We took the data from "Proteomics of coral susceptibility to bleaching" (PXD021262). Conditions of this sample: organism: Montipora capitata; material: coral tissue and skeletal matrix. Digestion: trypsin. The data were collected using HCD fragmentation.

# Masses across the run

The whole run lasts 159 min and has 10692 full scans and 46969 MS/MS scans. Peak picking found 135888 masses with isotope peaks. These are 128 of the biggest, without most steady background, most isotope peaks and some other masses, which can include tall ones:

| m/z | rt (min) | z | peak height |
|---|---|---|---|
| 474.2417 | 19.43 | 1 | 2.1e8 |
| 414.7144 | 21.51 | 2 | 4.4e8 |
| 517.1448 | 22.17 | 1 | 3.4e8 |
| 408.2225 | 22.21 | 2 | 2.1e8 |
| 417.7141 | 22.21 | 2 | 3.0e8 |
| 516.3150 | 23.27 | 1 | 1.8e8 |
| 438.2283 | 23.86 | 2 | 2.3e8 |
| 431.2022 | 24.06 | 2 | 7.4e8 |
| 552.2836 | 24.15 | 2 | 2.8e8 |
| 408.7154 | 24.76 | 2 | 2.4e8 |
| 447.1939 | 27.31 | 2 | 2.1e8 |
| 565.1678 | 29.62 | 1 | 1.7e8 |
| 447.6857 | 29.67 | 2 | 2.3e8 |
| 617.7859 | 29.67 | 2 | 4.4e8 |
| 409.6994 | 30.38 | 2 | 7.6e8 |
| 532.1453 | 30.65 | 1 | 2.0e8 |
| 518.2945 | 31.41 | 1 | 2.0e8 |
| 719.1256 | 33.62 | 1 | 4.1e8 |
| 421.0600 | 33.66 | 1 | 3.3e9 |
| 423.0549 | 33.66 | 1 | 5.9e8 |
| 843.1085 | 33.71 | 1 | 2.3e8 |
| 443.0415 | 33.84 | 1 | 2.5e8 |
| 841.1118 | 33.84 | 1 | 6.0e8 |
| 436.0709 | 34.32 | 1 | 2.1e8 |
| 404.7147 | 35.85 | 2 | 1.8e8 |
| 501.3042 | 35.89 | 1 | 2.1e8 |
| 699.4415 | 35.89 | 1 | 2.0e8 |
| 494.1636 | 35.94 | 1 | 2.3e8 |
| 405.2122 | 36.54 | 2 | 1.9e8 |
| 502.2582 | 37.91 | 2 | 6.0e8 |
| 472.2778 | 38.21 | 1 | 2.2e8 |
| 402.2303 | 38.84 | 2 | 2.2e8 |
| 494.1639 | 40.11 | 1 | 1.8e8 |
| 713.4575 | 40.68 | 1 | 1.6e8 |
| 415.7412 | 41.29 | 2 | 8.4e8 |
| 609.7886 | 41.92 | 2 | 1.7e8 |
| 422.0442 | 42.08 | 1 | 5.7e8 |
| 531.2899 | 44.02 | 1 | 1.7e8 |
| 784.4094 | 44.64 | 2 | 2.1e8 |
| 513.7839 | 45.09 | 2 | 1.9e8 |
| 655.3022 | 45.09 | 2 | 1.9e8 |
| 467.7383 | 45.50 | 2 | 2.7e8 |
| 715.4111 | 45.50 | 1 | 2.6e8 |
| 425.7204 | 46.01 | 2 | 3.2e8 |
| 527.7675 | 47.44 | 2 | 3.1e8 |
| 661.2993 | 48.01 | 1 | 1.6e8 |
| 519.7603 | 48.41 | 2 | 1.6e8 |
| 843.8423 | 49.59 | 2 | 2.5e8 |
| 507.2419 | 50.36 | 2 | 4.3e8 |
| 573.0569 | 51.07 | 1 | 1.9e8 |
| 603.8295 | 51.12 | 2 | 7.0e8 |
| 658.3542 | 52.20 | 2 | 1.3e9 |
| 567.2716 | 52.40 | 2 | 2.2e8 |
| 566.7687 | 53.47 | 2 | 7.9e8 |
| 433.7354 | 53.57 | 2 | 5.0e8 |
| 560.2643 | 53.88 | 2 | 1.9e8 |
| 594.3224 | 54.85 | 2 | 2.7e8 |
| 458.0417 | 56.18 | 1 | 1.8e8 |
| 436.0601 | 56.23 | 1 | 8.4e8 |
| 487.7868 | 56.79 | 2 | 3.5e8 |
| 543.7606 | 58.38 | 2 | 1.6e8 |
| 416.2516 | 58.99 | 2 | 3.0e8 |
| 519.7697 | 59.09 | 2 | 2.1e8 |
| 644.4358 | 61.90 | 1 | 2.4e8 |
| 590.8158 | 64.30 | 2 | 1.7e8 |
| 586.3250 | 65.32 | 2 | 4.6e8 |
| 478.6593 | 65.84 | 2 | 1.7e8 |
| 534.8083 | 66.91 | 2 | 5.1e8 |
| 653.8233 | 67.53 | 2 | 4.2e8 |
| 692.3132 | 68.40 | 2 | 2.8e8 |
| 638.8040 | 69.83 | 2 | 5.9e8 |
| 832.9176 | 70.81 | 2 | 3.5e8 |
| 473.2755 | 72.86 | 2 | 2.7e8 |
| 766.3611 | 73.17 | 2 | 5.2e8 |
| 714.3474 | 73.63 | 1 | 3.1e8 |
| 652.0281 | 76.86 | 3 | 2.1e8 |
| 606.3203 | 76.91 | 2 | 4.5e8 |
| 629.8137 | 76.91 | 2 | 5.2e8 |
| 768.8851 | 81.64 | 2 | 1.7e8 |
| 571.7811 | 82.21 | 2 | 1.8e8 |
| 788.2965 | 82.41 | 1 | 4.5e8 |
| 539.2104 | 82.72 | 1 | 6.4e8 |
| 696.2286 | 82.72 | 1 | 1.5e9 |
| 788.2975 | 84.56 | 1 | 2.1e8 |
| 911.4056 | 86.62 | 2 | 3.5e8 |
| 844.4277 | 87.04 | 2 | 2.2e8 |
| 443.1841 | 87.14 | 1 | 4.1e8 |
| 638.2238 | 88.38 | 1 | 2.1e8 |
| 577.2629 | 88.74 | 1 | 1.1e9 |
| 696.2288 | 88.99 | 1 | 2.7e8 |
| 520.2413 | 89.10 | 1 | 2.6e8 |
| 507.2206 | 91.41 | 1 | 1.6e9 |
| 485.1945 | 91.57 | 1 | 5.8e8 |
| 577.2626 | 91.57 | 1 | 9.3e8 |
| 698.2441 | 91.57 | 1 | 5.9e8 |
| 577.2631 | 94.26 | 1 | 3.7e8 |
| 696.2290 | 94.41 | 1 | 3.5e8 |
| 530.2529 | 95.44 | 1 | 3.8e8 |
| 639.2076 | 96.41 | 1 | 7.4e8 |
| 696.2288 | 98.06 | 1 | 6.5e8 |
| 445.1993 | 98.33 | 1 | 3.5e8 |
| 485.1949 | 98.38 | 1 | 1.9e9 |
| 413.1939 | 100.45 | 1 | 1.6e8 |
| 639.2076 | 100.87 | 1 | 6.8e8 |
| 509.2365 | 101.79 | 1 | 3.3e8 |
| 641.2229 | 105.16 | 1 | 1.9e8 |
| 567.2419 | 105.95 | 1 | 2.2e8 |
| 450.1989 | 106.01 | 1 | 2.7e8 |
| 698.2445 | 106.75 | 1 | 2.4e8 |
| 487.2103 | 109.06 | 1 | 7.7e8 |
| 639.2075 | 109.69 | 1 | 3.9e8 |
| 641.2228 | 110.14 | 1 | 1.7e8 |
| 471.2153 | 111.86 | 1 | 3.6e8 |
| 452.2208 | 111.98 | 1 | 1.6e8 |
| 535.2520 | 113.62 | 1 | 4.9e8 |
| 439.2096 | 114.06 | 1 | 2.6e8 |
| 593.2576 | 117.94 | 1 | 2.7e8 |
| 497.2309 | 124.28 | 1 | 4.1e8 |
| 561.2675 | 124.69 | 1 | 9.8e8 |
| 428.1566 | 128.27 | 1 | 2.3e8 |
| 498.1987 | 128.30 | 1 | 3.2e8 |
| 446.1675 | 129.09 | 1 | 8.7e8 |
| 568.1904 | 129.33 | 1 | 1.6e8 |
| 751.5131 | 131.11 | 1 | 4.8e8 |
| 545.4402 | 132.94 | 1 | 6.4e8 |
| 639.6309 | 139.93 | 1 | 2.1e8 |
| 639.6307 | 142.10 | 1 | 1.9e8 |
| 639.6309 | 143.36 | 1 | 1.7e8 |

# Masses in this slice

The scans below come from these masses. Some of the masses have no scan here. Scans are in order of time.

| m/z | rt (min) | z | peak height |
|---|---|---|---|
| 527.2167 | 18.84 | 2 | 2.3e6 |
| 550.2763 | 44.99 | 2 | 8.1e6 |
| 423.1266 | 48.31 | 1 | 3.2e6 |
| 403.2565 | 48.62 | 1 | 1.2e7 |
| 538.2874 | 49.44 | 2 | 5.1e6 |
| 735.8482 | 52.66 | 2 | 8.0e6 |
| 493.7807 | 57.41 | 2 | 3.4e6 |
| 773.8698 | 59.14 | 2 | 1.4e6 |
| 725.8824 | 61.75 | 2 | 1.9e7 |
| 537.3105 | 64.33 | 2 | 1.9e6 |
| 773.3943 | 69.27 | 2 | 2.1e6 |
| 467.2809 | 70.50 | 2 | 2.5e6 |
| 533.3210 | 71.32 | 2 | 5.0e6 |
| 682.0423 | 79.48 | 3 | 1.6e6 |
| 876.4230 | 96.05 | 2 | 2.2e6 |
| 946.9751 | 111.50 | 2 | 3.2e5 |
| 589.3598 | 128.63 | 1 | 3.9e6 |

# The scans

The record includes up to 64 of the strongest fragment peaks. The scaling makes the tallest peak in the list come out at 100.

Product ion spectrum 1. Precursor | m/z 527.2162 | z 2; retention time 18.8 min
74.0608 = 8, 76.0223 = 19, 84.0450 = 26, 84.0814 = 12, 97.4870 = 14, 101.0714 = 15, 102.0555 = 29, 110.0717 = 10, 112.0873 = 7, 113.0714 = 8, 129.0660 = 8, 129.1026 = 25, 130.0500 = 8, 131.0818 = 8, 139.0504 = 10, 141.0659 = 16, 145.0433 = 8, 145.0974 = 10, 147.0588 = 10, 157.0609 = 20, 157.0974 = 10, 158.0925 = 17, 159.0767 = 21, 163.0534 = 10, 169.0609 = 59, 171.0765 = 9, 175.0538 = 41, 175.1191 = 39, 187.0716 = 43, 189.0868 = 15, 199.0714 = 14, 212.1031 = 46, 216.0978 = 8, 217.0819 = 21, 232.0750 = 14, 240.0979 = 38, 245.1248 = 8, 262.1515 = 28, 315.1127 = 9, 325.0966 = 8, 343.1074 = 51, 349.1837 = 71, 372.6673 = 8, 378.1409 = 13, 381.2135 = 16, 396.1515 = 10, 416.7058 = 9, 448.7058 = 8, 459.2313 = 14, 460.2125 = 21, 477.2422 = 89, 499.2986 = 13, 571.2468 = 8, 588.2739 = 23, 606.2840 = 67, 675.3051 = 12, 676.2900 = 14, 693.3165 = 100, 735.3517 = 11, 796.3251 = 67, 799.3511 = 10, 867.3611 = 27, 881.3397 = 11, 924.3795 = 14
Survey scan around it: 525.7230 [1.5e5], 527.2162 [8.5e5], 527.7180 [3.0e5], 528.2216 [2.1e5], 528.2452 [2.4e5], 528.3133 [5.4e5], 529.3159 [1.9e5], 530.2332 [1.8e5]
Peaks accounted for: y1+ +R at 175.1191 | y2+ +S at 262.1515 | y3+ +S at 349.1837 | y4+ +Q at 477.2422 | y5+ +E at 606.2840 | y6+ +S at 693.3165 | y7+ +C at 796.3251 | y8+ +A at 867.3611 | y9+ +G at 924.3795 | b2+ +EG at 187.0716 | y1-NH3+ at 158.0925 | y2-NH3+ at 245.1248 | y4-H2O+ at 459.2313 | y4-NH3+ at 460.2125 | y5-H2O+ at 588.2739 | y6-H2O+ at 675.3051 | y6-NH3+ at 676.2900 | b2-H2O+ at 169.0609 | b3-H2O+ at 240.0979 | b4-H2O+ at 343.1074 | a1+ at 102.0555 | a2+ at 159.0767 | internal-GA at 129.0660 | internal-AC-CO at 147.0588 | internal-AC at 175.0538 | internal-SE-CO at 189.0868 | internal-SE-H2O at 199.0714 | internal-QS at 216.0978 | internal-SE at 217.0819 | internal-GAC at 232.0750 | Imm-E-H2O at 84.0450 | Imm-Q at 101.0714 | Imm-R-NH3 at 112.0873
Candidate: EGACSEQSSR, almost certain

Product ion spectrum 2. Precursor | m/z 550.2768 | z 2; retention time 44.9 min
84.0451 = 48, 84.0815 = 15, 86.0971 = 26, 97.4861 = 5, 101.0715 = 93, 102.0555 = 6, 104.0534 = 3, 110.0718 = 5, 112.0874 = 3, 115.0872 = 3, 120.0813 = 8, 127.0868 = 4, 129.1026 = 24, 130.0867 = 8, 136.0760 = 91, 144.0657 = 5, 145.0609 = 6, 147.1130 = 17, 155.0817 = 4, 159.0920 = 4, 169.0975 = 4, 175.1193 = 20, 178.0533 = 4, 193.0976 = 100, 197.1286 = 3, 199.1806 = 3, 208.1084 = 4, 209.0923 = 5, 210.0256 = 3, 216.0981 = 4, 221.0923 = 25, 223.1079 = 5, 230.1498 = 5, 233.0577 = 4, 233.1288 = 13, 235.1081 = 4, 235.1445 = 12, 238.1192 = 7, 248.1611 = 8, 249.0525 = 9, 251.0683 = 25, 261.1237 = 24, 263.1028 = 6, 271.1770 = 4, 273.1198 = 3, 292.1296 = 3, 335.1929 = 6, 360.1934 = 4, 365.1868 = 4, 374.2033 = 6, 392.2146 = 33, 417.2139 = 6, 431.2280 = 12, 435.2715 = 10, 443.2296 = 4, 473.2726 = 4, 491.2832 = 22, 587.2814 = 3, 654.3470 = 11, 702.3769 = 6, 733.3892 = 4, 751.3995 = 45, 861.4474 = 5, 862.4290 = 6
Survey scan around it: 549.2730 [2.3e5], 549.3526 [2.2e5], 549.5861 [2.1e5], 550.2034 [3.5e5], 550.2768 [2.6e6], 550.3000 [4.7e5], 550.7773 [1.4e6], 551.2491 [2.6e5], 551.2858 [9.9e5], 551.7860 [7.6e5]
Peaks accounted for: y1+ +K at 147.1130 | y2+ +T at 248.1611 | y3+ +S at 335.1929 | y4+ +G at 392.2146 | y5+ +V at 491.2832 | y6+ +Y at 654.3470 | y7+ +P at 751.3995 | b2+ +GY at 221.0923 | y1-H2O+ at 129.1026 | y1-NH3+ at 130.0867 | y2-H2O+ at 230.1498 | y4-H2O+ at 374.2033 | y5-H2O+ at 473.2726 | y7-H2O+ at 733.3892 | y8-H2O+ at 861.4474 | y8-NH3+ at 862.4290 | y8-H2O++ at 431.2280 | a2+ at 193.0976 | internal-GS at 145.0609 | internal-PY-CO at 233.1288 | internal-PY at 261.1237 | internal-YQ at 292.1296 | internal-PYV at 360.1934 | internal-PYVG at 417.2139 | Imm-Q-NH3 at 84.0451 | Imm-K-NH3 at 84.0815 | Imm-Q at 101.0715 | Imm-Y at 136.0760
Candidate: GYQPYVGSTK, almost certain

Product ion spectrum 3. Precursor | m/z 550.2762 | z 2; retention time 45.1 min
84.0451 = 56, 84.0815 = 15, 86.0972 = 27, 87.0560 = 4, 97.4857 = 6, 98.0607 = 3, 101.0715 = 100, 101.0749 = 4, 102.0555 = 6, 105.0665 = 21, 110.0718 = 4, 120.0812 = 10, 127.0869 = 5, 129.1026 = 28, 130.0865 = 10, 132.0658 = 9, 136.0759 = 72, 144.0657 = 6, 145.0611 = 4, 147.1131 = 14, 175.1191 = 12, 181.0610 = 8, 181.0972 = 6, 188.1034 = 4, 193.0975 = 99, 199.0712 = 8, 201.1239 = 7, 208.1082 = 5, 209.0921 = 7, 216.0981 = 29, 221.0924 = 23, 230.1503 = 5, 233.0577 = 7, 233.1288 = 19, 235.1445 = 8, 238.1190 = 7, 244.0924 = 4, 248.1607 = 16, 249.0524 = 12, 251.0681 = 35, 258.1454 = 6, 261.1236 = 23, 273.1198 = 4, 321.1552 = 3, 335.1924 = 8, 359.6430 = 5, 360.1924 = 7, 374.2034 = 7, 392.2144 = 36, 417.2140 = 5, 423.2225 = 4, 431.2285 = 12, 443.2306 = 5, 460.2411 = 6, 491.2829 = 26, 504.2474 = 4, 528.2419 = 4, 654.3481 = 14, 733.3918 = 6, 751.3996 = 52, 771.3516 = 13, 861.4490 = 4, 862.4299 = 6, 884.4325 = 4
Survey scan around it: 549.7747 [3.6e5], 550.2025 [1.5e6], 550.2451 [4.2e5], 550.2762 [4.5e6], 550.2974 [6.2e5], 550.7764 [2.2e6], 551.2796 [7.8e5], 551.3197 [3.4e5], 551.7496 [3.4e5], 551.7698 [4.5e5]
Same precursor as scan 2 and at about the same time. Recurring here: scan 2's b2+, y1+, y2+, y3+, y4+, y5+, y6+ and y7+.
Peaks accounted for: y1+ +K at 147.1131 | y2+ +T at 248.1607 | y3+ +S at 335.1924 | y4+ +G at 392.2144 | y5+ +V at 491.2829 | y6+ +Y at 654.3481 | y7+ +P at 751.3996 | b2+ +GY at 221.0924 | y1-H2O+ at 129.1026 | y1-NH3+ at 130.0865 | y2-H2O+ at 230.1503 | y4-H2O+ at 374.2034 | y7-H2O+ at 733.3918 | y8-H2O+ at 861.4490 | y8-NH3+ at 862.4299 | y8-H2O++ at 431.2285 | a2+ at 193.0975 | a3+ at 321.1552 | internal-GS at 145.0611 | internal-PY-CO at 233.1288 | internal-PY at 261.1236 | internal-PYV at 360.1924 | internal-PYVG at 417.2140 | internal-PYVGS at 504.2474 | Imm-Q-NH3 at 84.0451 | Imm-K-NH3 at 84.0815 | Imm-Q at 101.0715 | Imm-Y at 136.0759
Candidate: GYQPYVGSTK, almost certain

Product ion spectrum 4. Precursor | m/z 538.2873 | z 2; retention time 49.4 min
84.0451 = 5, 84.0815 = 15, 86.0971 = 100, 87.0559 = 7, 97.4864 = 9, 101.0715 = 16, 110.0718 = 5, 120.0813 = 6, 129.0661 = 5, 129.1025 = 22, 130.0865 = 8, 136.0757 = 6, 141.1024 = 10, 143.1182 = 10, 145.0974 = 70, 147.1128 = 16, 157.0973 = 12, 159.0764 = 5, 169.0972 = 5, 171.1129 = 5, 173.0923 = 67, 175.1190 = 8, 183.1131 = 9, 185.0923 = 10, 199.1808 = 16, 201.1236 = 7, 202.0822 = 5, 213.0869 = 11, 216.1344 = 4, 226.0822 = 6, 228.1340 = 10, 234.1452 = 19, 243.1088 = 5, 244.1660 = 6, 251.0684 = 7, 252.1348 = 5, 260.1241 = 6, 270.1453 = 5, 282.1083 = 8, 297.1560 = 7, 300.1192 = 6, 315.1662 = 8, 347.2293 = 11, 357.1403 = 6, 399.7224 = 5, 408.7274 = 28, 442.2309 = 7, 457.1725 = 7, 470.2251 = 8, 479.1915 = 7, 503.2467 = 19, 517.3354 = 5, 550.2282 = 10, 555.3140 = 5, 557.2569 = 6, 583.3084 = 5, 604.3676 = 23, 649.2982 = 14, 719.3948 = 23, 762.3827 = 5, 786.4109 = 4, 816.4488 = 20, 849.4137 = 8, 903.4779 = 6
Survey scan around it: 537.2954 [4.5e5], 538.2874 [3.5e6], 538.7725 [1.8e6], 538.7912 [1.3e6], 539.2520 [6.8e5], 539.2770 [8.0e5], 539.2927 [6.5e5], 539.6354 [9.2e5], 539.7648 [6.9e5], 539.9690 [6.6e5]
Peaks accounted for: y1+ +K at 147.1128 | y2+ +S at 234.1452 | y3+ +L at 347.2293 | y5+ +GL at 517.3354 | y6+ +S at 604.3676 | y7+ +D at 719.3948 | y8+ +P at 816.4488 | y8++ at 408.7274 | y9+ +S at 903.4779 | b2+ +TA at 173.0923 | b3+ +S at 260.1241 | y1-H2O+ at 129.1025 | y1-NH3+ at 130.0865 | y2-H2O+ at 216.1344 | y8-H2O++ at 399.7224 | a2+ at 145.0974 | internal-GL-CO at 143.1182 | internal-SP-CO at 157.0973 | internal-AS at 159.0764 | internal-GL at 171.1129 | internal-LS-H2O at 183.1131 | internal-SP at 185.0923 | internal-LS at 201.1236 | internal-PD at 213.0869 | internal-SPD-H2O at 282.1083 | internal-SPD at 300.1192 | internal-PDSG at 357.1403 | internal-PDSGL at 470.2251 | internal-PDSGLL at 583.3084 | Imm-K-NH3 at 84.0815 | Imm-L/I at 86.0971
Candidate: TASPDSGLLSK, almost certain

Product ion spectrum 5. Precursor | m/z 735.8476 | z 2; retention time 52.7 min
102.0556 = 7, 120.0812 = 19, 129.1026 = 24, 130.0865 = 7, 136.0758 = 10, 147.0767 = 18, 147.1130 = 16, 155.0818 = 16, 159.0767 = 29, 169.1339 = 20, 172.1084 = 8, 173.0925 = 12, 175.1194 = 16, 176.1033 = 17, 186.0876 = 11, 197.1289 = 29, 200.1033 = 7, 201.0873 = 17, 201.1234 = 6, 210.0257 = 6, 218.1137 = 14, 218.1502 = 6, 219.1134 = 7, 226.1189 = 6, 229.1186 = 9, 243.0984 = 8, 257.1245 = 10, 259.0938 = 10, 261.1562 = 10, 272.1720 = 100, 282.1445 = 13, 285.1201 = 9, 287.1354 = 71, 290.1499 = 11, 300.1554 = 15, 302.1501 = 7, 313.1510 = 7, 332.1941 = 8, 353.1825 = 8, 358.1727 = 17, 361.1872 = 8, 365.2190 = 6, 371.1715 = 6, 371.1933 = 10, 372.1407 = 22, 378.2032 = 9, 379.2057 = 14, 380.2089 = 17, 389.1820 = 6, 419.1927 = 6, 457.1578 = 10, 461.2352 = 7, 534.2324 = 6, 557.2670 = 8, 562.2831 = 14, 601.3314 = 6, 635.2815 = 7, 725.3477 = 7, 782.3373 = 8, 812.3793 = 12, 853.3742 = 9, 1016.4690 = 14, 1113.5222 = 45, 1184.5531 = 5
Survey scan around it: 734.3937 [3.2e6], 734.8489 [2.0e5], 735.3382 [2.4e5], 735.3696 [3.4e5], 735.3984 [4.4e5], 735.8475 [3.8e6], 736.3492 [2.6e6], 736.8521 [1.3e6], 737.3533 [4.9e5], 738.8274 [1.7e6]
Peaks accounted for: y1+ +K at 147.1130 | y2+ +N at 261.1562 | y3+ +A at 332.1941 | y4+ +E at 461.2352 | y5+ +T at 562.2831 | y6+ +Y at 725.3477 | y7+ +S at 812.3793 | y9+ +GF at 1016.4690 | y10+ +P at 1113.5222 | y10++ at 557.2670 | y11+ +A at 1184.5531 | b2+ +TG at 159.0767 | b3+ +Q at 287.1354 | b4+ +A at 358.1727 | y1-H2O+ at 129.1026 | y1-NH3+ at 130.0865 | internal-APG at 226.1189 | internal-GQA at 257.1245 | internal-PGF at 302.1501 | internal-PGFS at 389.1820 | Imm-E at 102.0556 | Imm-F at 120.0812 | Imm-Y at 136.0758
Candidate: TGQAPGFSYTEANK, almost certain

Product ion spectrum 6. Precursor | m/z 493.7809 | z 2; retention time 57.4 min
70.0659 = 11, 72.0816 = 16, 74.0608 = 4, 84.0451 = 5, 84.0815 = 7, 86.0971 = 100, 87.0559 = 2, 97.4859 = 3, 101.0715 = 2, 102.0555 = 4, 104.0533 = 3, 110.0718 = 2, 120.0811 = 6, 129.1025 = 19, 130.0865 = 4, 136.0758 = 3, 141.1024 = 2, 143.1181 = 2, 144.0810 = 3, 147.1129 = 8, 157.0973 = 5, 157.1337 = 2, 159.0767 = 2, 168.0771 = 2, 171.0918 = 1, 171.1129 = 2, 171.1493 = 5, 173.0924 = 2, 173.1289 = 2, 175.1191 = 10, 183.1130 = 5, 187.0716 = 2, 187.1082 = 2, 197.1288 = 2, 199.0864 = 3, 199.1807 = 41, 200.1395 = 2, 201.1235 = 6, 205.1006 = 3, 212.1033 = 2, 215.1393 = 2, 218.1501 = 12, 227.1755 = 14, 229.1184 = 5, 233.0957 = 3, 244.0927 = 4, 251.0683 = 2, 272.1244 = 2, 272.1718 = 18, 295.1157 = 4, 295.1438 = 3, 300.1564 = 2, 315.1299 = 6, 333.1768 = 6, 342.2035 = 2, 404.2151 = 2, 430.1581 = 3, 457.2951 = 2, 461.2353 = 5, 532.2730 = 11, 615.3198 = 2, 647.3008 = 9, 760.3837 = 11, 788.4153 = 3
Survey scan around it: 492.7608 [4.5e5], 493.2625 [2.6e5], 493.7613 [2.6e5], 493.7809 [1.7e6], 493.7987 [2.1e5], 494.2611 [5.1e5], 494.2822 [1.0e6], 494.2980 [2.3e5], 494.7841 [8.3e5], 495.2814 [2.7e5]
Peaks accounted for: y1+ +K at 147.1129 | y2+ +A at 218.1501 | y3+ +D at 333.1768 | y4+ +A at 404.2151 | y5+ +G at 461.2353 | y6+ +A at 532.2730 | y7+ +D at 647.3008 | y8+ +L at 760.3837 | b2+ +IL at 227.1755 | y1-H2O+ at 129.1025 | y1-NH3+ at 130.0865 | y2-H2O+ at 200.1395 | y2-NH3+ at 201.1235 | a2+ at 199.1807 | internal-DA-CO at 159.0767 | internal-DA at 187.0716 | internal-LD at 229.1184 | internal-DAG at 244.0927 | internal-LDA at 300.1564 | internal-DAGA at 315.1299 | internal-LLD at 342.2035 | Imm-K-NH3 at 84.0815 | Imm-L/I at 86.0971
Candidate: ILLDAGADAK, almost certain

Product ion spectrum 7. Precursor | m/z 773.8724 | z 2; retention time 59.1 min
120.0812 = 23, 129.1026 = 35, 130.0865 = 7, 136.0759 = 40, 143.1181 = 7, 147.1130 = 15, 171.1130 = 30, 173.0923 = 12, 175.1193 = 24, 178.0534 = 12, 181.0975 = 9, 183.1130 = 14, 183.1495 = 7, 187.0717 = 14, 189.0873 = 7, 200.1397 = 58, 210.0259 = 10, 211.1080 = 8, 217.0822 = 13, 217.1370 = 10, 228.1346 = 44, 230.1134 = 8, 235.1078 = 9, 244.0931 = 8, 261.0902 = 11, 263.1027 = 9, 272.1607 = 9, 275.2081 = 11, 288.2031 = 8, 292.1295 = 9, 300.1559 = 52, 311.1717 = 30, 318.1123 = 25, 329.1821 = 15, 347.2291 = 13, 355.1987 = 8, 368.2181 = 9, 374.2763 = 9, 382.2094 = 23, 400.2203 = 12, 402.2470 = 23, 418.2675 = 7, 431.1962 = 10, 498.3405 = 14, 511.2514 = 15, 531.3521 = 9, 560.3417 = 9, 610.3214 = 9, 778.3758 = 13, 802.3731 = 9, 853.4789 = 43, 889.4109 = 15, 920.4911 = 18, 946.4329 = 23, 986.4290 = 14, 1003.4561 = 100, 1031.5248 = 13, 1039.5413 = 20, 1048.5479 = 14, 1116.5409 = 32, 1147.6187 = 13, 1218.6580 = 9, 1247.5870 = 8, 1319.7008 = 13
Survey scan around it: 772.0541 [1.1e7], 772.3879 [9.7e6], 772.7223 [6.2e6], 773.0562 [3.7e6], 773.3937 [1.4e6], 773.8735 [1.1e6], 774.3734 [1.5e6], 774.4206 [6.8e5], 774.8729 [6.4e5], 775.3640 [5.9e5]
Peaks accounted for: y1+ +R at 175.1193 | y2+ +L at 288.2031 | y3+ +N at 402.2470 | y8+ at 889.4109 | y9+ +G at 946.4329 | y10+ +G at 1003.4561 | y11+ +L at 1116.5409 | y12+ +M at 1247.5870 | b2+ +LG at 171.1130 | b3+ +E at 300.1559 | b4+ +M at 431.1962 | b9+ at 802.3731 | y10-NH3+ at 986.4290 | a2+ at 143.1181 | a3+ at 272.1607 | internal-LGG at 228.1346 | internal-GEM at 318.1123
Candidate: LGEMLGGSGNNDNLR, almost certain

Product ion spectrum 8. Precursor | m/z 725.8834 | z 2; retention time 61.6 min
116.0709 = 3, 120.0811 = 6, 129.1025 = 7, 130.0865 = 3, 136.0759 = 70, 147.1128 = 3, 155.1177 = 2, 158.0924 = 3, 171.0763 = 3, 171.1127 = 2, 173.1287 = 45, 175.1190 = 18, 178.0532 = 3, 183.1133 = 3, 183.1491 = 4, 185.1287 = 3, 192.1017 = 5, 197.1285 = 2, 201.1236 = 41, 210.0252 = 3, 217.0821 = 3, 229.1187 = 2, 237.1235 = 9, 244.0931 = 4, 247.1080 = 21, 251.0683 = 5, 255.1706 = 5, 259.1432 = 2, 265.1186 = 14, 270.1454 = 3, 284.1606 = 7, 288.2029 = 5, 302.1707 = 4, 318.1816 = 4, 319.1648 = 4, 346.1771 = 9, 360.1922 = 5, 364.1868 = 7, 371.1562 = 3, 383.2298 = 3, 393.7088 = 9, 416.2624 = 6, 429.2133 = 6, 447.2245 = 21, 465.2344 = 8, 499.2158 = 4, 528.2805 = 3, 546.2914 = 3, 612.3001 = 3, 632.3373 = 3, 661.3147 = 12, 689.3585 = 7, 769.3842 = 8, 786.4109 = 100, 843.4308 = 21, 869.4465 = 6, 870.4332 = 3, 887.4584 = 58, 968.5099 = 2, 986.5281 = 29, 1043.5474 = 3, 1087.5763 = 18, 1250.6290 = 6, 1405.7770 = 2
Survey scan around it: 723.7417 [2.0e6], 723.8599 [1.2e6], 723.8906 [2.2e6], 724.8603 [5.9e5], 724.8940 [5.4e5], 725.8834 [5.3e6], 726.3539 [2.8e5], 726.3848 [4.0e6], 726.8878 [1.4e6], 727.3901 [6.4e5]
Peaks accounted for: y1+ +R at 175.1190 | y2+ +I at 288.2029 | y3+ +Q at 416.2624 | y5+ +SE at 632.3373 | y6+ +G at 689.3585 | y7+ +P at 786.4109 | y7++ at 393.7088 | y8+ +T at 887.4584 | y9+ +V at 986.5281 | y10+ +T at 1087.5763 | y11+ +Y at 1250.6290 | b2+ +SL at 201.1236 | b3+ +Y at 364.1868 | b4+ +T at 465.2344 | y1-NH3+ at 158.0924 | y4-NH3+ at 528.2805 | y7-NH3+ at 769.3842 | y8-H2O+ at 869.4465 | y8-NH3+ at 870.4332 | y9-H2O+ at 968.5099 | b2-H2O+ at 183.1133 | b3-H2O+ at 346.1771 | b4-H2O+ at 447.2245 | b5-H2O+ at 546.2914 | a2+ at 173.1287 | internal-SE at 217.0821 | internal-YT-CO at 237.1235 | internal-YT-H2O at 247.1080 | internal-YT at 265.1186 | internal-TVT-H2O at 284.1606 | internal-TVT at 302.1707 | internal-PGSE at 371.1562 | internal-PGSEQ at 499.2158 | internal-PGSEQI at 612.3001 | Imm-Y at 136.0759
Candidate: SLYTVTPGSEQIR, almost certain

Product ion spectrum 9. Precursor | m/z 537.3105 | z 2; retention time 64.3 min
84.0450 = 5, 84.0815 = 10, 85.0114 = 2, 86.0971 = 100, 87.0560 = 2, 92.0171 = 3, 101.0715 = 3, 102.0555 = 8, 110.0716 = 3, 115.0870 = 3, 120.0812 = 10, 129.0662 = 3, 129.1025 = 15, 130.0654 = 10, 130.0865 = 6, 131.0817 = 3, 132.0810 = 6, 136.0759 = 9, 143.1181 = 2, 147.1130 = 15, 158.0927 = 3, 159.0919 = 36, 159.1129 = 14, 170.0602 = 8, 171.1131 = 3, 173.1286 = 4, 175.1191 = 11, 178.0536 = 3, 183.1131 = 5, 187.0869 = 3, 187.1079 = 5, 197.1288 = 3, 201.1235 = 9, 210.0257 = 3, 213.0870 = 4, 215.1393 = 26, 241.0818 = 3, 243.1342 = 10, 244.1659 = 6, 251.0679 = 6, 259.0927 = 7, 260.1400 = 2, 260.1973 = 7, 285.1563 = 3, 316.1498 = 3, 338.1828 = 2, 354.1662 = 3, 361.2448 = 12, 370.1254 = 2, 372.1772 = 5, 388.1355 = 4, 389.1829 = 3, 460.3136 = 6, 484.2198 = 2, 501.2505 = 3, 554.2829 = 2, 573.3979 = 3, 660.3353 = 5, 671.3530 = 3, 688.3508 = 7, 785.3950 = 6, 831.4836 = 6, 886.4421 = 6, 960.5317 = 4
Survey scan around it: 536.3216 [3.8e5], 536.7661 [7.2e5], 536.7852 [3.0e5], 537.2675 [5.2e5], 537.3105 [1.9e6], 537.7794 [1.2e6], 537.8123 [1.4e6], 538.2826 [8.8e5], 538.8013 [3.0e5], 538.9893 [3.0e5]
Peaks accounted for: y1+ +K at 147.1130 | y2+ +L at 260.1973 | y3+ +T at 361.2448 | y4+ +V at 460.3136 | y5+ +I at 573.3979 | y7+ +EE at 831.4836 | y8+ +E at 960.5317 | b2+ +IE at 243.1342 | b3+ +E at 372.1772 | y1-H2O+ at 129.1025 | y1-NH3+ at 130.0865 | b3-H2O+ at 354.1662 | a2+ at 215.1393 | internal-VT-CO at 173.1286 | internal-VT-H2O at 183.1131 | internal-VT at 201.1235 | internal-EE-H2O at 241.0818 | internal-EE at 259.0927 | internal-EEE-H2O at 370.1254 | internal-EEE at 388.1355 | Imm-E-H2O at 84.0450 | Imm-K-NH3 at 84.0815 | Imm-L/I at 86.0971 | Imm-E at 102.0555
Candidate: IEEEIVTLK, almost certain

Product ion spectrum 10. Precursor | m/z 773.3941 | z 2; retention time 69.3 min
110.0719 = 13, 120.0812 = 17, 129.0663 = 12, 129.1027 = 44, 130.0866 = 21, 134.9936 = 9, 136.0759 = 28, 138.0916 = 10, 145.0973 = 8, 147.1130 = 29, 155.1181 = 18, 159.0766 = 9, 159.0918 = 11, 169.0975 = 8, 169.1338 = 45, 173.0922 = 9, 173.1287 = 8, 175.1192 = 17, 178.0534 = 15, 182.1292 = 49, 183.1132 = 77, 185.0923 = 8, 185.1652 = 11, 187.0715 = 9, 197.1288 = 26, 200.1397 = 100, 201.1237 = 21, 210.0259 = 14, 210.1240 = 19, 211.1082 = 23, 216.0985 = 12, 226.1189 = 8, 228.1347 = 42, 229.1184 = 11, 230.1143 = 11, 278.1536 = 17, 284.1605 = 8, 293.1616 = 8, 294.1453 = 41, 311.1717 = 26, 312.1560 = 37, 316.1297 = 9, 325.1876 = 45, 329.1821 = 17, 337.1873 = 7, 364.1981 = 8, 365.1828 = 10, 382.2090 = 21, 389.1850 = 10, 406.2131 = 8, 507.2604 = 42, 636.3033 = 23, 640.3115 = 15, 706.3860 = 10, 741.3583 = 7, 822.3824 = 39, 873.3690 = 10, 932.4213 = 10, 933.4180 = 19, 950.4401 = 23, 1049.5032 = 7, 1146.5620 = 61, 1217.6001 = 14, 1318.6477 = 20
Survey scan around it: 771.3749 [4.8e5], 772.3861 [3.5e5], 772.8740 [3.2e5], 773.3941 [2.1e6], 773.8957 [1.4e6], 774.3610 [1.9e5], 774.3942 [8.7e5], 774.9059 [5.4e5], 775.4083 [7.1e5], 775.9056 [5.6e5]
Peaks accounted for: y1+ +K at 147.1130 | y2+ +M at 278.1536 | y3+ +Q at 406.2131 | y4+ +T at 507.2604 | y5+ +E at 636.3033 | y6+ +W at 822.3824 | y7+ +Q at 950.4401 | y8+ +V at 1049.5032 | y9+ +P at 1146.5620 | y10+ +A at 1217.6001 | y11+ +T at 1318.6477 | b2+ +QV at 228.1347 | b3+ +T at 329.1821 | y1-H2O+ at 129.1027 | y1-NH3+ at 130.0866 | y3-NH3+ at 389.1850 | y7-NH3+ at 933.4180 | b2-H2O+ at 210.1240 | b2-NH3+ at 211.1082 | b3-H2O+ at 311.1717 | b3-NH3+ at 312.1560 | b4-H2O+ at 382.2090 | b7-H2O+ at 706.3860 | a2+ at 200.1397 | internal-TA-CO at 145.0973 | internal-AP at 169.0975 | internal-PV-CO at 169.1338 | internal-TA at 173.0922 | internal-VT-CO at 173.1287 | internal-VT-H2O at 183.1132 | internal-PV at 197.1288 | internal-VT at 201.1237 | internal-TQ at 230.1143 | internal-WE at 316.1297 | internal-PVQ at 325.1876 | internal-PVQWE at 640.3115 | internal-PVQWET at 741.3583 | Imm-W at 159.0918
Candidate: QVTAPVQWETQMK, almost certain

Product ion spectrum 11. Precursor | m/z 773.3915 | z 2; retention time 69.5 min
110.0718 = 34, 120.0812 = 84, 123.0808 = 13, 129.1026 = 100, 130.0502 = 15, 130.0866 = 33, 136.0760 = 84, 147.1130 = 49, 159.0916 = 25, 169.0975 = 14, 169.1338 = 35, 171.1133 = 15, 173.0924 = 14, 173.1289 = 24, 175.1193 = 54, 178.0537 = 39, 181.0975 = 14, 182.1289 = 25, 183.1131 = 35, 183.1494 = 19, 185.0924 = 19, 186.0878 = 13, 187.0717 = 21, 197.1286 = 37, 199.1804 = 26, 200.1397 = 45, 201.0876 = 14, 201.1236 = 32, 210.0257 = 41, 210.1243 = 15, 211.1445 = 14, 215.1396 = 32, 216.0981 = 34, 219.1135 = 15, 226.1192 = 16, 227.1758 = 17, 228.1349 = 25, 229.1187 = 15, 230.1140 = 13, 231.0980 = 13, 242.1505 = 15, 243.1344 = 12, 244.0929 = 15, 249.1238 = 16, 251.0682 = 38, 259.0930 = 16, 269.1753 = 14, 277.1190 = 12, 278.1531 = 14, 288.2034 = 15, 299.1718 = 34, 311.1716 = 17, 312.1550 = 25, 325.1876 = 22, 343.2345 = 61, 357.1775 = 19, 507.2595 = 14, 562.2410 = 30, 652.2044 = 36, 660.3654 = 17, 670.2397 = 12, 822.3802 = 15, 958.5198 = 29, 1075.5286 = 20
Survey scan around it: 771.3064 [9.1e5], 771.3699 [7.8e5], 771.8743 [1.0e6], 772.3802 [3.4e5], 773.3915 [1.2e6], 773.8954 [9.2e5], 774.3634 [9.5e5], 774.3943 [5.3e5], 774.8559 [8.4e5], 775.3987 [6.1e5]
Same precursor as scan 10 and at about the same time. Shared peaks include that scan's b2+, y1+, y2+, y4+ and y6+.
Peaks accounted for: y1+ +K at 147.1130 | y2+ +M at 278.1531 | y4+ +TQ at 507.2595 | y6+ +WE at 822.3802 | b2+ +QV at 228.1349 | y1-H2O+ at 129.1026 | y1-NH3+ at 130.0866 | b2-H2O+ at 210.1243 | b3-H2O+ at 311.1716 | b3-NH3+ at 312.1550 | a2+ at 200.1397 | Imm-W at 159.0916
Candidate: QVTAPVQWETQMK, highly likely

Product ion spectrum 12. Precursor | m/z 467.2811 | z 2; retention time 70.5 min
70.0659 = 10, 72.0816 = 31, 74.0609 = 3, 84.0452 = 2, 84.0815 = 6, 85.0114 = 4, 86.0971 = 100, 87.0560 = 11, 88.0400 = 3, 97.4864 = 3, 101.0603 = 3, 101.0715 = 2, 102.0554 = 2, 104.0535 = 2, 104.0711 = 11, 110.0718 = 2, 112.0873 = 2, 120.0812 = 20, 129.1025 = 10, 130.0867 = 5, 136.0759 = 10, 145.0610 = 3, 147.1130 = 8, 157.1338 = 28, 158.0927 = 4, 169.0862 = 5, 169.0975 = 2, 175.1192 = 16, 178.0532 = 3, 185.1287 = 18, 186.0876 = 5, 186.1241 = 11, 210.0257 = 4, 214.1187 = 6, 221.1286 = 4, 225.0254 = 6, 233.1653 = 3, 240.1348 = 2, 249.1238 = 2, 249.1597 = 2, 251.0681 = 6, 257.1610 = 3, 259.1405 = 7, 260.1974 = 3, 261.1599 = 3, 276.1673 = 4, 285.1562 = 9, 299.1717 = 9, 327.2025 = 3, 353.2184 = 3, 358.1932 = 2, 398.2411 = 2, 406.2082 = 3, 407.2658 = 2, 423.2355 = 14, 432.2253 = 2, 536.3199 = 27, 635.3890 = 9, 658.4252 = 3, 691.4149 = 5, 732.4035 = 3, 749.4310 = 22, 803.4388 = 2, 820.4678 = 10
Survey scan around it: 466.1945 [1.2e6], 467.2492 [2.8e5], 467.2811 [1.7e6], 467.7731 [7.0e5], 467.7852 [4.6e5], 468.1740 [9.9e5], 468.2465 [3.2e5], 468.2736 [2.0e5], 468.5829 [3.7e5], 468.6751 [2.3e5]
Peaks accounted for: y1+ +R at 175.1192 | y2+ +T at 276.1673 | y3+ +F at 423.2355 | y4+ +L at 536.3199 | y5+ +V at 635.3890 | y6+ +N at 749.4310 | y7+ +A at 820.4678 | b2+ +LA at 185.1287 | b3+ +N at 299.1717 | b4+ +V at 398.2411 | y1-NH3+ at 158.0927 | y2-NH3+ at 259.1405 | y3-NH3+ at 406.2082 | y6-NH3+ at 732.4035 | y7-NH3+ at 803.4388 | a2+ at 157.1338 | internal-AN at 186.0876 | internal-NV-CO at 186.1241 | internal-NV at 214.1187 | internal-FT-CO at 221.1286 | internal-LF-CO at 233.1653 | internal-FT at 249.1238 | internal-LF at 261.1599 | internal-ANV at 285.1562 | internal-NVL at 327.2025 | Imm-V at 72.0816 | Imm-T at 74.0609 | Imm-L/I at 86.0971 | Imm-N at 87.0560 | Imm-R-NH3 at 112.0873 | Imm-F at 120.0812
Candidate: LANVLFTR, almost certain

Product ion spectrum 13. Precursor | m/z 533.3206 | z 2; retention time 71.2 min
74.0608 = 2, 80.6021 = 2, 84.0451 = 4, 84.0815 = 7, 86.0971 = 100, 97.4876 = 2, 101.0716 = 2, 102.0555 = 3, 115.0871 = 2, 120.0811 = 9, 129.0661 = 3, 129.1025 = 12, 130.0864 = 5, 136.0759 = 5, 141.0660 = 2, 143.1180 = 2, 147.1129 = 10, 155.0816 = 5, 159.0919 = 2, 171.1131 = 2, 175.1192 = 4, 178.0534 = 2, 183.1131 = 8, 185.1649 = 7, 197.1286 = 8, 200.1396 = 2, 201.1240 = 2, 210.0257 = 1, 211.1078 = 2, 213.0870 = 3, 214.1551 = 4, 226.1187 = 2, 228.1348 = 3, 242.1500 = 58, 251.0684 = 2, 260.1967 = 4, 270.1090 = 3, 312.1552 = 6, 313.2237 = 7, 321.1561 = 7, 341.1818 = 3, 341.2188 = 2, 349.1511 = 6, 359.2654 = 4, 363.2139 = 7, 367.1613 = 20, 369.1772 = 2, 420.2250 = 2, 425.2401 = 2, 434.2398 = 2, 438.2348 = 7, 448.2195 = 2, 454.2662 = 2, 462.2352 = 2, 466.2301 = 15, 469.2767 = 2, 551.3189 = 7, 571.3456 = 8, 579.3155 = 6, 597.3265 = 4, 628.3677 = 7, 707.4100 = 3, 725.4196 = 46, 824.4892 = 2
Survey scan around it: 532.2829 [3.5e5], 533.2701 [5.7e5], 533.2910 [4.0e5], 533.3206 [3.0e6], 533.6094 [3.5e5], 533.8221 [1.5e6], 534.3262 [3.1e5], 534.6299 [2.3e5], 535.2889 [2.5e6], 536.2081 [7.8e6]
Peaks accounted for: y1+ +K at 147.1129 | y2+ +L at 260.1967 | y3+ +V at 359.2654 | y5+ +PD at 571.3456 | y6+ +G at 628.3677 | y7+ +P at 725.4196 | y7++ at 363.2139 | y8+ +V at 824.4892 | b2+ +AG at 129.0661 | b3+ +L at 242.1500 | b4+ +V at 341.2188 | y1-H2O+ at 129.1025 | y1-NH3+ at 130.0864 | y7-H2O+ at 707.4100 | a2+ at 101.0716 | a3+ at 214.1551 | a4+ at 313.2237 | internal-GL-CO at 143.1180 | internal-PG at 155.0816 | internal-GL at 171.1131 | internal-VP at 197.1286 | internal-PD at 213.0870 | internal-GPD at 270.1090 | internal-PDV at 312.1552 | internal-PGPD at 367.1613 | internal-GPDV at 369.1772 | internal-PDVL at 425.2401 | internal-PGPDV at 466.2301 | internal-PGPDVL at 579.3155 | Imm-K-NH3 at 84.0815 | Imm-L/I at 86.0971
Candidate: AGLVPGPDVLK, almost certain

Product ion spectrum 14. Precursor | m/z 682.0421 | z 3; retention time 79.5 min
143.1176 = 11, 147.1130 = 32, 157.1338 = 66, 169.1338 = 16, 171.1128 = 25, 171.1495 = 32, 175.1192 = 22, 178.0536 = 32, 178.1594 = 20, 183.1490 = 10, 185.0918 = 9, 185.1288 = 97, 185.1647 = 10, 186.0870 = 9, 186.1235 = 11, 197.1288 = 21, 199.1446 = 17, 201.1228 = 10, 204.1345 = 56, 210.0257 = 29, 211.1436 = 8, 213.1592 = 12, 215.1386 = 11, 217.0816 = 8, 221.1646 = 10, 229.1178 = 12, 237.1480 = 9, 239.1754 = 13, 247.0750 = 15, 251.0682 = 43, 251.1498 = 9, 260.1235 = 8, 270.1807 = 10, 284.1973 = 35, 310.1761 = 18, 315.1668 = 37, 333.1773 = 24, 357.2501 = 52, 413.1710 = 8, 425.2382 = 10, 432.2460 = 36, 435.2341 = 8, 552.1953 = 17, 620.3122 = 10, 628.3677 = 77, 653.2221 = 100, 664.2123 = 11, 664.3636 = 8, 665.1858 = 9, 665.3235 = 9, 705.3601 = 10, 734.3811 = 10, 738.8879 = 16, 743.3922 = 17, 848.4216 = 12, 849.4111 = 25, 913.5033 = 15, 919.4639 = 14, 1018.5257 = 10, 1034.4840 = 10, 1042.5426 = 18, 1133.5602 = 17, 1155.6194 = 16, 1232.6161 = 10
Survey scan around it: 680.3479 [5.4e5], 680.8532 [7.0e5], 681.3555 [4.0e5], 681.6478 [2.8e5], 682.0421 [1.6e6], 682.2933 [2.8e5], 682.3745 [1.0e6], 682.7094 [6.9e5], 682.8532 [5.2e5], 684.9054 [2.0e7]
Peaks accounted for: y1+ +K at 147.1130 | y2+ +G at 204.1345 | y3+ +E at 333.1773 | y4+ +V at 432.2460 | y6+ +PV at 628.3677 | y7+ +D at 743.3922 | y9+ +AV at 913.5033 | y10+ +E at 1042.5426 | y11+ +L at 1155.6194 | y14++ +PSH at 738.8879 | b2+ +LA at 185.1288 | b3+ +V at 284.1973 | y2-H2O+ at 186.1235 | y3-H2O+ at 315.1668 | a2+ at 157.1338 | internal-AVV at 270.1807 | internal-PVVE at 425.2382 | internal-PSHL at 435.2341
Candidate: LAVVANPSHLEAVDPVVEGK, almost certain

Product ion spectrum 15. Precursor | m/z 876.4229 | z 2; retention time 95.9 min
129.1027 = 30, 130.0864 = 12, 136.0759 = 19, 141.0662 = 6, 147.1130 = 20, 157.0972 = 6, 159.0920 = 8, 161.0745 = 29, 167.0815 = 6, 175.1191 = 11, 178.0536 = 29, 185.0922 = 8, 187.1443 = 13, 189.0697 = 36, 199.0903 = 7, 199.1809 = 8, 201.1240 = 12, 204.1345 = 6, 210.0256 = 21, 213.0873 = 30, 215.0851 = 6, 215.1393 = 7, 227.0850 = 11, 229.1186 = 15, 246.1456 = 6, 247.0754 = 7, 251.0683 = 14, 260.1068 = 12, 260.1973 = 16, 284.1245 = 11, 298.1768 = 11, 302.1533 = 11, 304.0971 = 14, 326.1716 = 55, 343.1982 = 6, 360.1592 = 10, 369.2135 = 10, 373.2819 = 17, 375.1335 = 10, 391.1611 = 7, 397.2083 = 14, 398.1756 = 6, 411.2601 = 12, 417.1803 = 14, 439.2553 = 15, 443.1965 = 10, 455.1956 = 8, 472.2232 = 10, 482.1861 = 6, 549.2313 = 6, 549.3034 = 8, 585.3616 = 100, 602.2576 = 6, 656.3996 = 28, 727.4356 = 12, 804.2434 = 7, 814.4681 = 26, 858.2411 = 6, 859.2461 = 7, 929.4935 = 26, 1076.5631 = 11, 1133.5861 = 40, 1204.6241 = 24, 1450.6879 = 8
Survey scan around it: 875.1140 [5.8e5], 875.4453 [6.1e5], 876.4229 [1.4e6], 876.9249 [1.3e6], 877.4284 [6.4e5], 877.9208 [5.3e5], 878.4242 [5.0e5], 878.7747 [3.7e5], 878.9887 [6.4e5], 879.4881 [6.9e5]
Peaks accounted for: none
Candidate: unknown

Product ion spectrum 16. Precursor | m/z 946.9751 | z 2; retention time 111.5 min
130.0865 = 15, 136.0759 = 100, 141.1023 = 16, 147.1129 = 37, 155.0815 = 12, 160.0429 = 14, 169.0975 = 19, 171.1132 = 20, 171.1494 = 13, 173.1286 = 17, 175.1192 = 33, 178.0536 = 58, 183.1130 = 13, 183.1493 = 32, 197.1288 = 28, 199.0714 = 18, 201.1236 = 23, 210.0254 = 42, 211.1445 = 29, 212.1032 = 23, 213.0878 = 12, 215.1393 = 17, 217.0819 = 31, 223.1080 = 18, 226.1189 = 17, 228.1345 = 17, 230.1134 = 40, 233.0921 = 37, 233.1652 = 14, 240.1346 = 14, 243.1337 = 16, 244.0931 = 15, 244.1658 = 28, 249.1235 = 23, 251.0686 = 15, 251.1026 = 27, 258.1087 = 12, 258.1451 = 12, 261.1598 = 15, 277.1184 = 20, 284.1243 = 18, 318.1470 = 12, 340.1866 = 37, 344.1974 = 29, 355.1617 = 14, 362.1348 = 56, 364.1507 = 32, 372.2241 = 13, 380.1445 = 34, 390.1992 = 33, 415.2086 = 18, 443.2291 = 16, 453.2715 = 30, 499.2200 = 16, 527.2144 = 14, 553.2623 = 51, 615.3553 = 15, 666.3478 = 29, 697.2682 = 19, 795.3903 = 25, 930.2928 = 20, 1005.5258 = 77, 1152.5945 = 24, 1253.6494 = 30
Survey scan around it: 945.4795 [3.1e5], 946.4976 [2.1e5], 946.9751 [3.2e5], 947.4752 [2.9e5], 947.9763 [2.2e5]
Peaks accounted for: y1+ +K at 147.1129 | y3+ +NE at 390.1992 | y4+ +Y at 553.2623 | y5+ +L at 666.3478 | y6+ +E at 795.3903 | y8+ +PI at 1005.5258 | y9+ +F at 1152.5945 | y10+ +T at 1253.6494 | b2+ +YS at 251.1026 | b3+ +E at 380.1445 | b4+ +F at 527.2144 | y1-NH3+ at 130.0865 | y2-H2O+ at 258.1451 | b2-H2O+ at 233.0921 | b3-H2O+ at 362.1348 | a2+ at 223.1080 | a4+ at 499.2200 | internal-PIE at 340.1866 | internal-SEF at 364.1507 | internal-PIEL at 453.2715 | Imm-Y at 136.0759
Candidate: YSEFITFPIELYNEK, almost certain

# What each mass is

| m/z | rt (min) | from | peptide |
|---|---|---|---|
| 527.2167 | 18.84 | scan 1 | EGACSEQSSR |
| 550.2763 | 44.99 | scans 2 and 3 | GYQPYVGSTK |
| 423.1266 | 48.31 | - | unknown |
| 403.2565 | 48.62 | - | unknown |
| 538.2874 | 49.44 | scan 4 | TASPDSGLLSK |
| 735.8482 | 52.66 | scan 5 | TGQAPGFSYTEANK |
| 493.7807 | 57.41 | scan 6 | ILLDAGADAK |
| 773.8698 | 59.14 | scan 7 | LGEMLGGSGNNDNLR |
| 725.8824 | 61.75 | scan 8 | SLYTVTPGSEQIR |
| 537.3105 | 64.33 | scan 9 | IEEEIVTLK |
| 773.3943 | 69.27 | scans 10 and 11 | QVTAPVQWETQMK |
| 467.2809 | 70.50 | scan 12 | LANVLFTR |
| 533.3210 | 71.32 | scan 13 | AGLVPGPDVLK |
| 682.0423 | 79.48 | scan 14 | LAVVANPSHLEAVDPVVEGK |
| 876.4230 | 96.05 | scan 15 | unknown |
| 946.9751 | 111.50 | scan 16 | YSEFITFPIELYNEK |
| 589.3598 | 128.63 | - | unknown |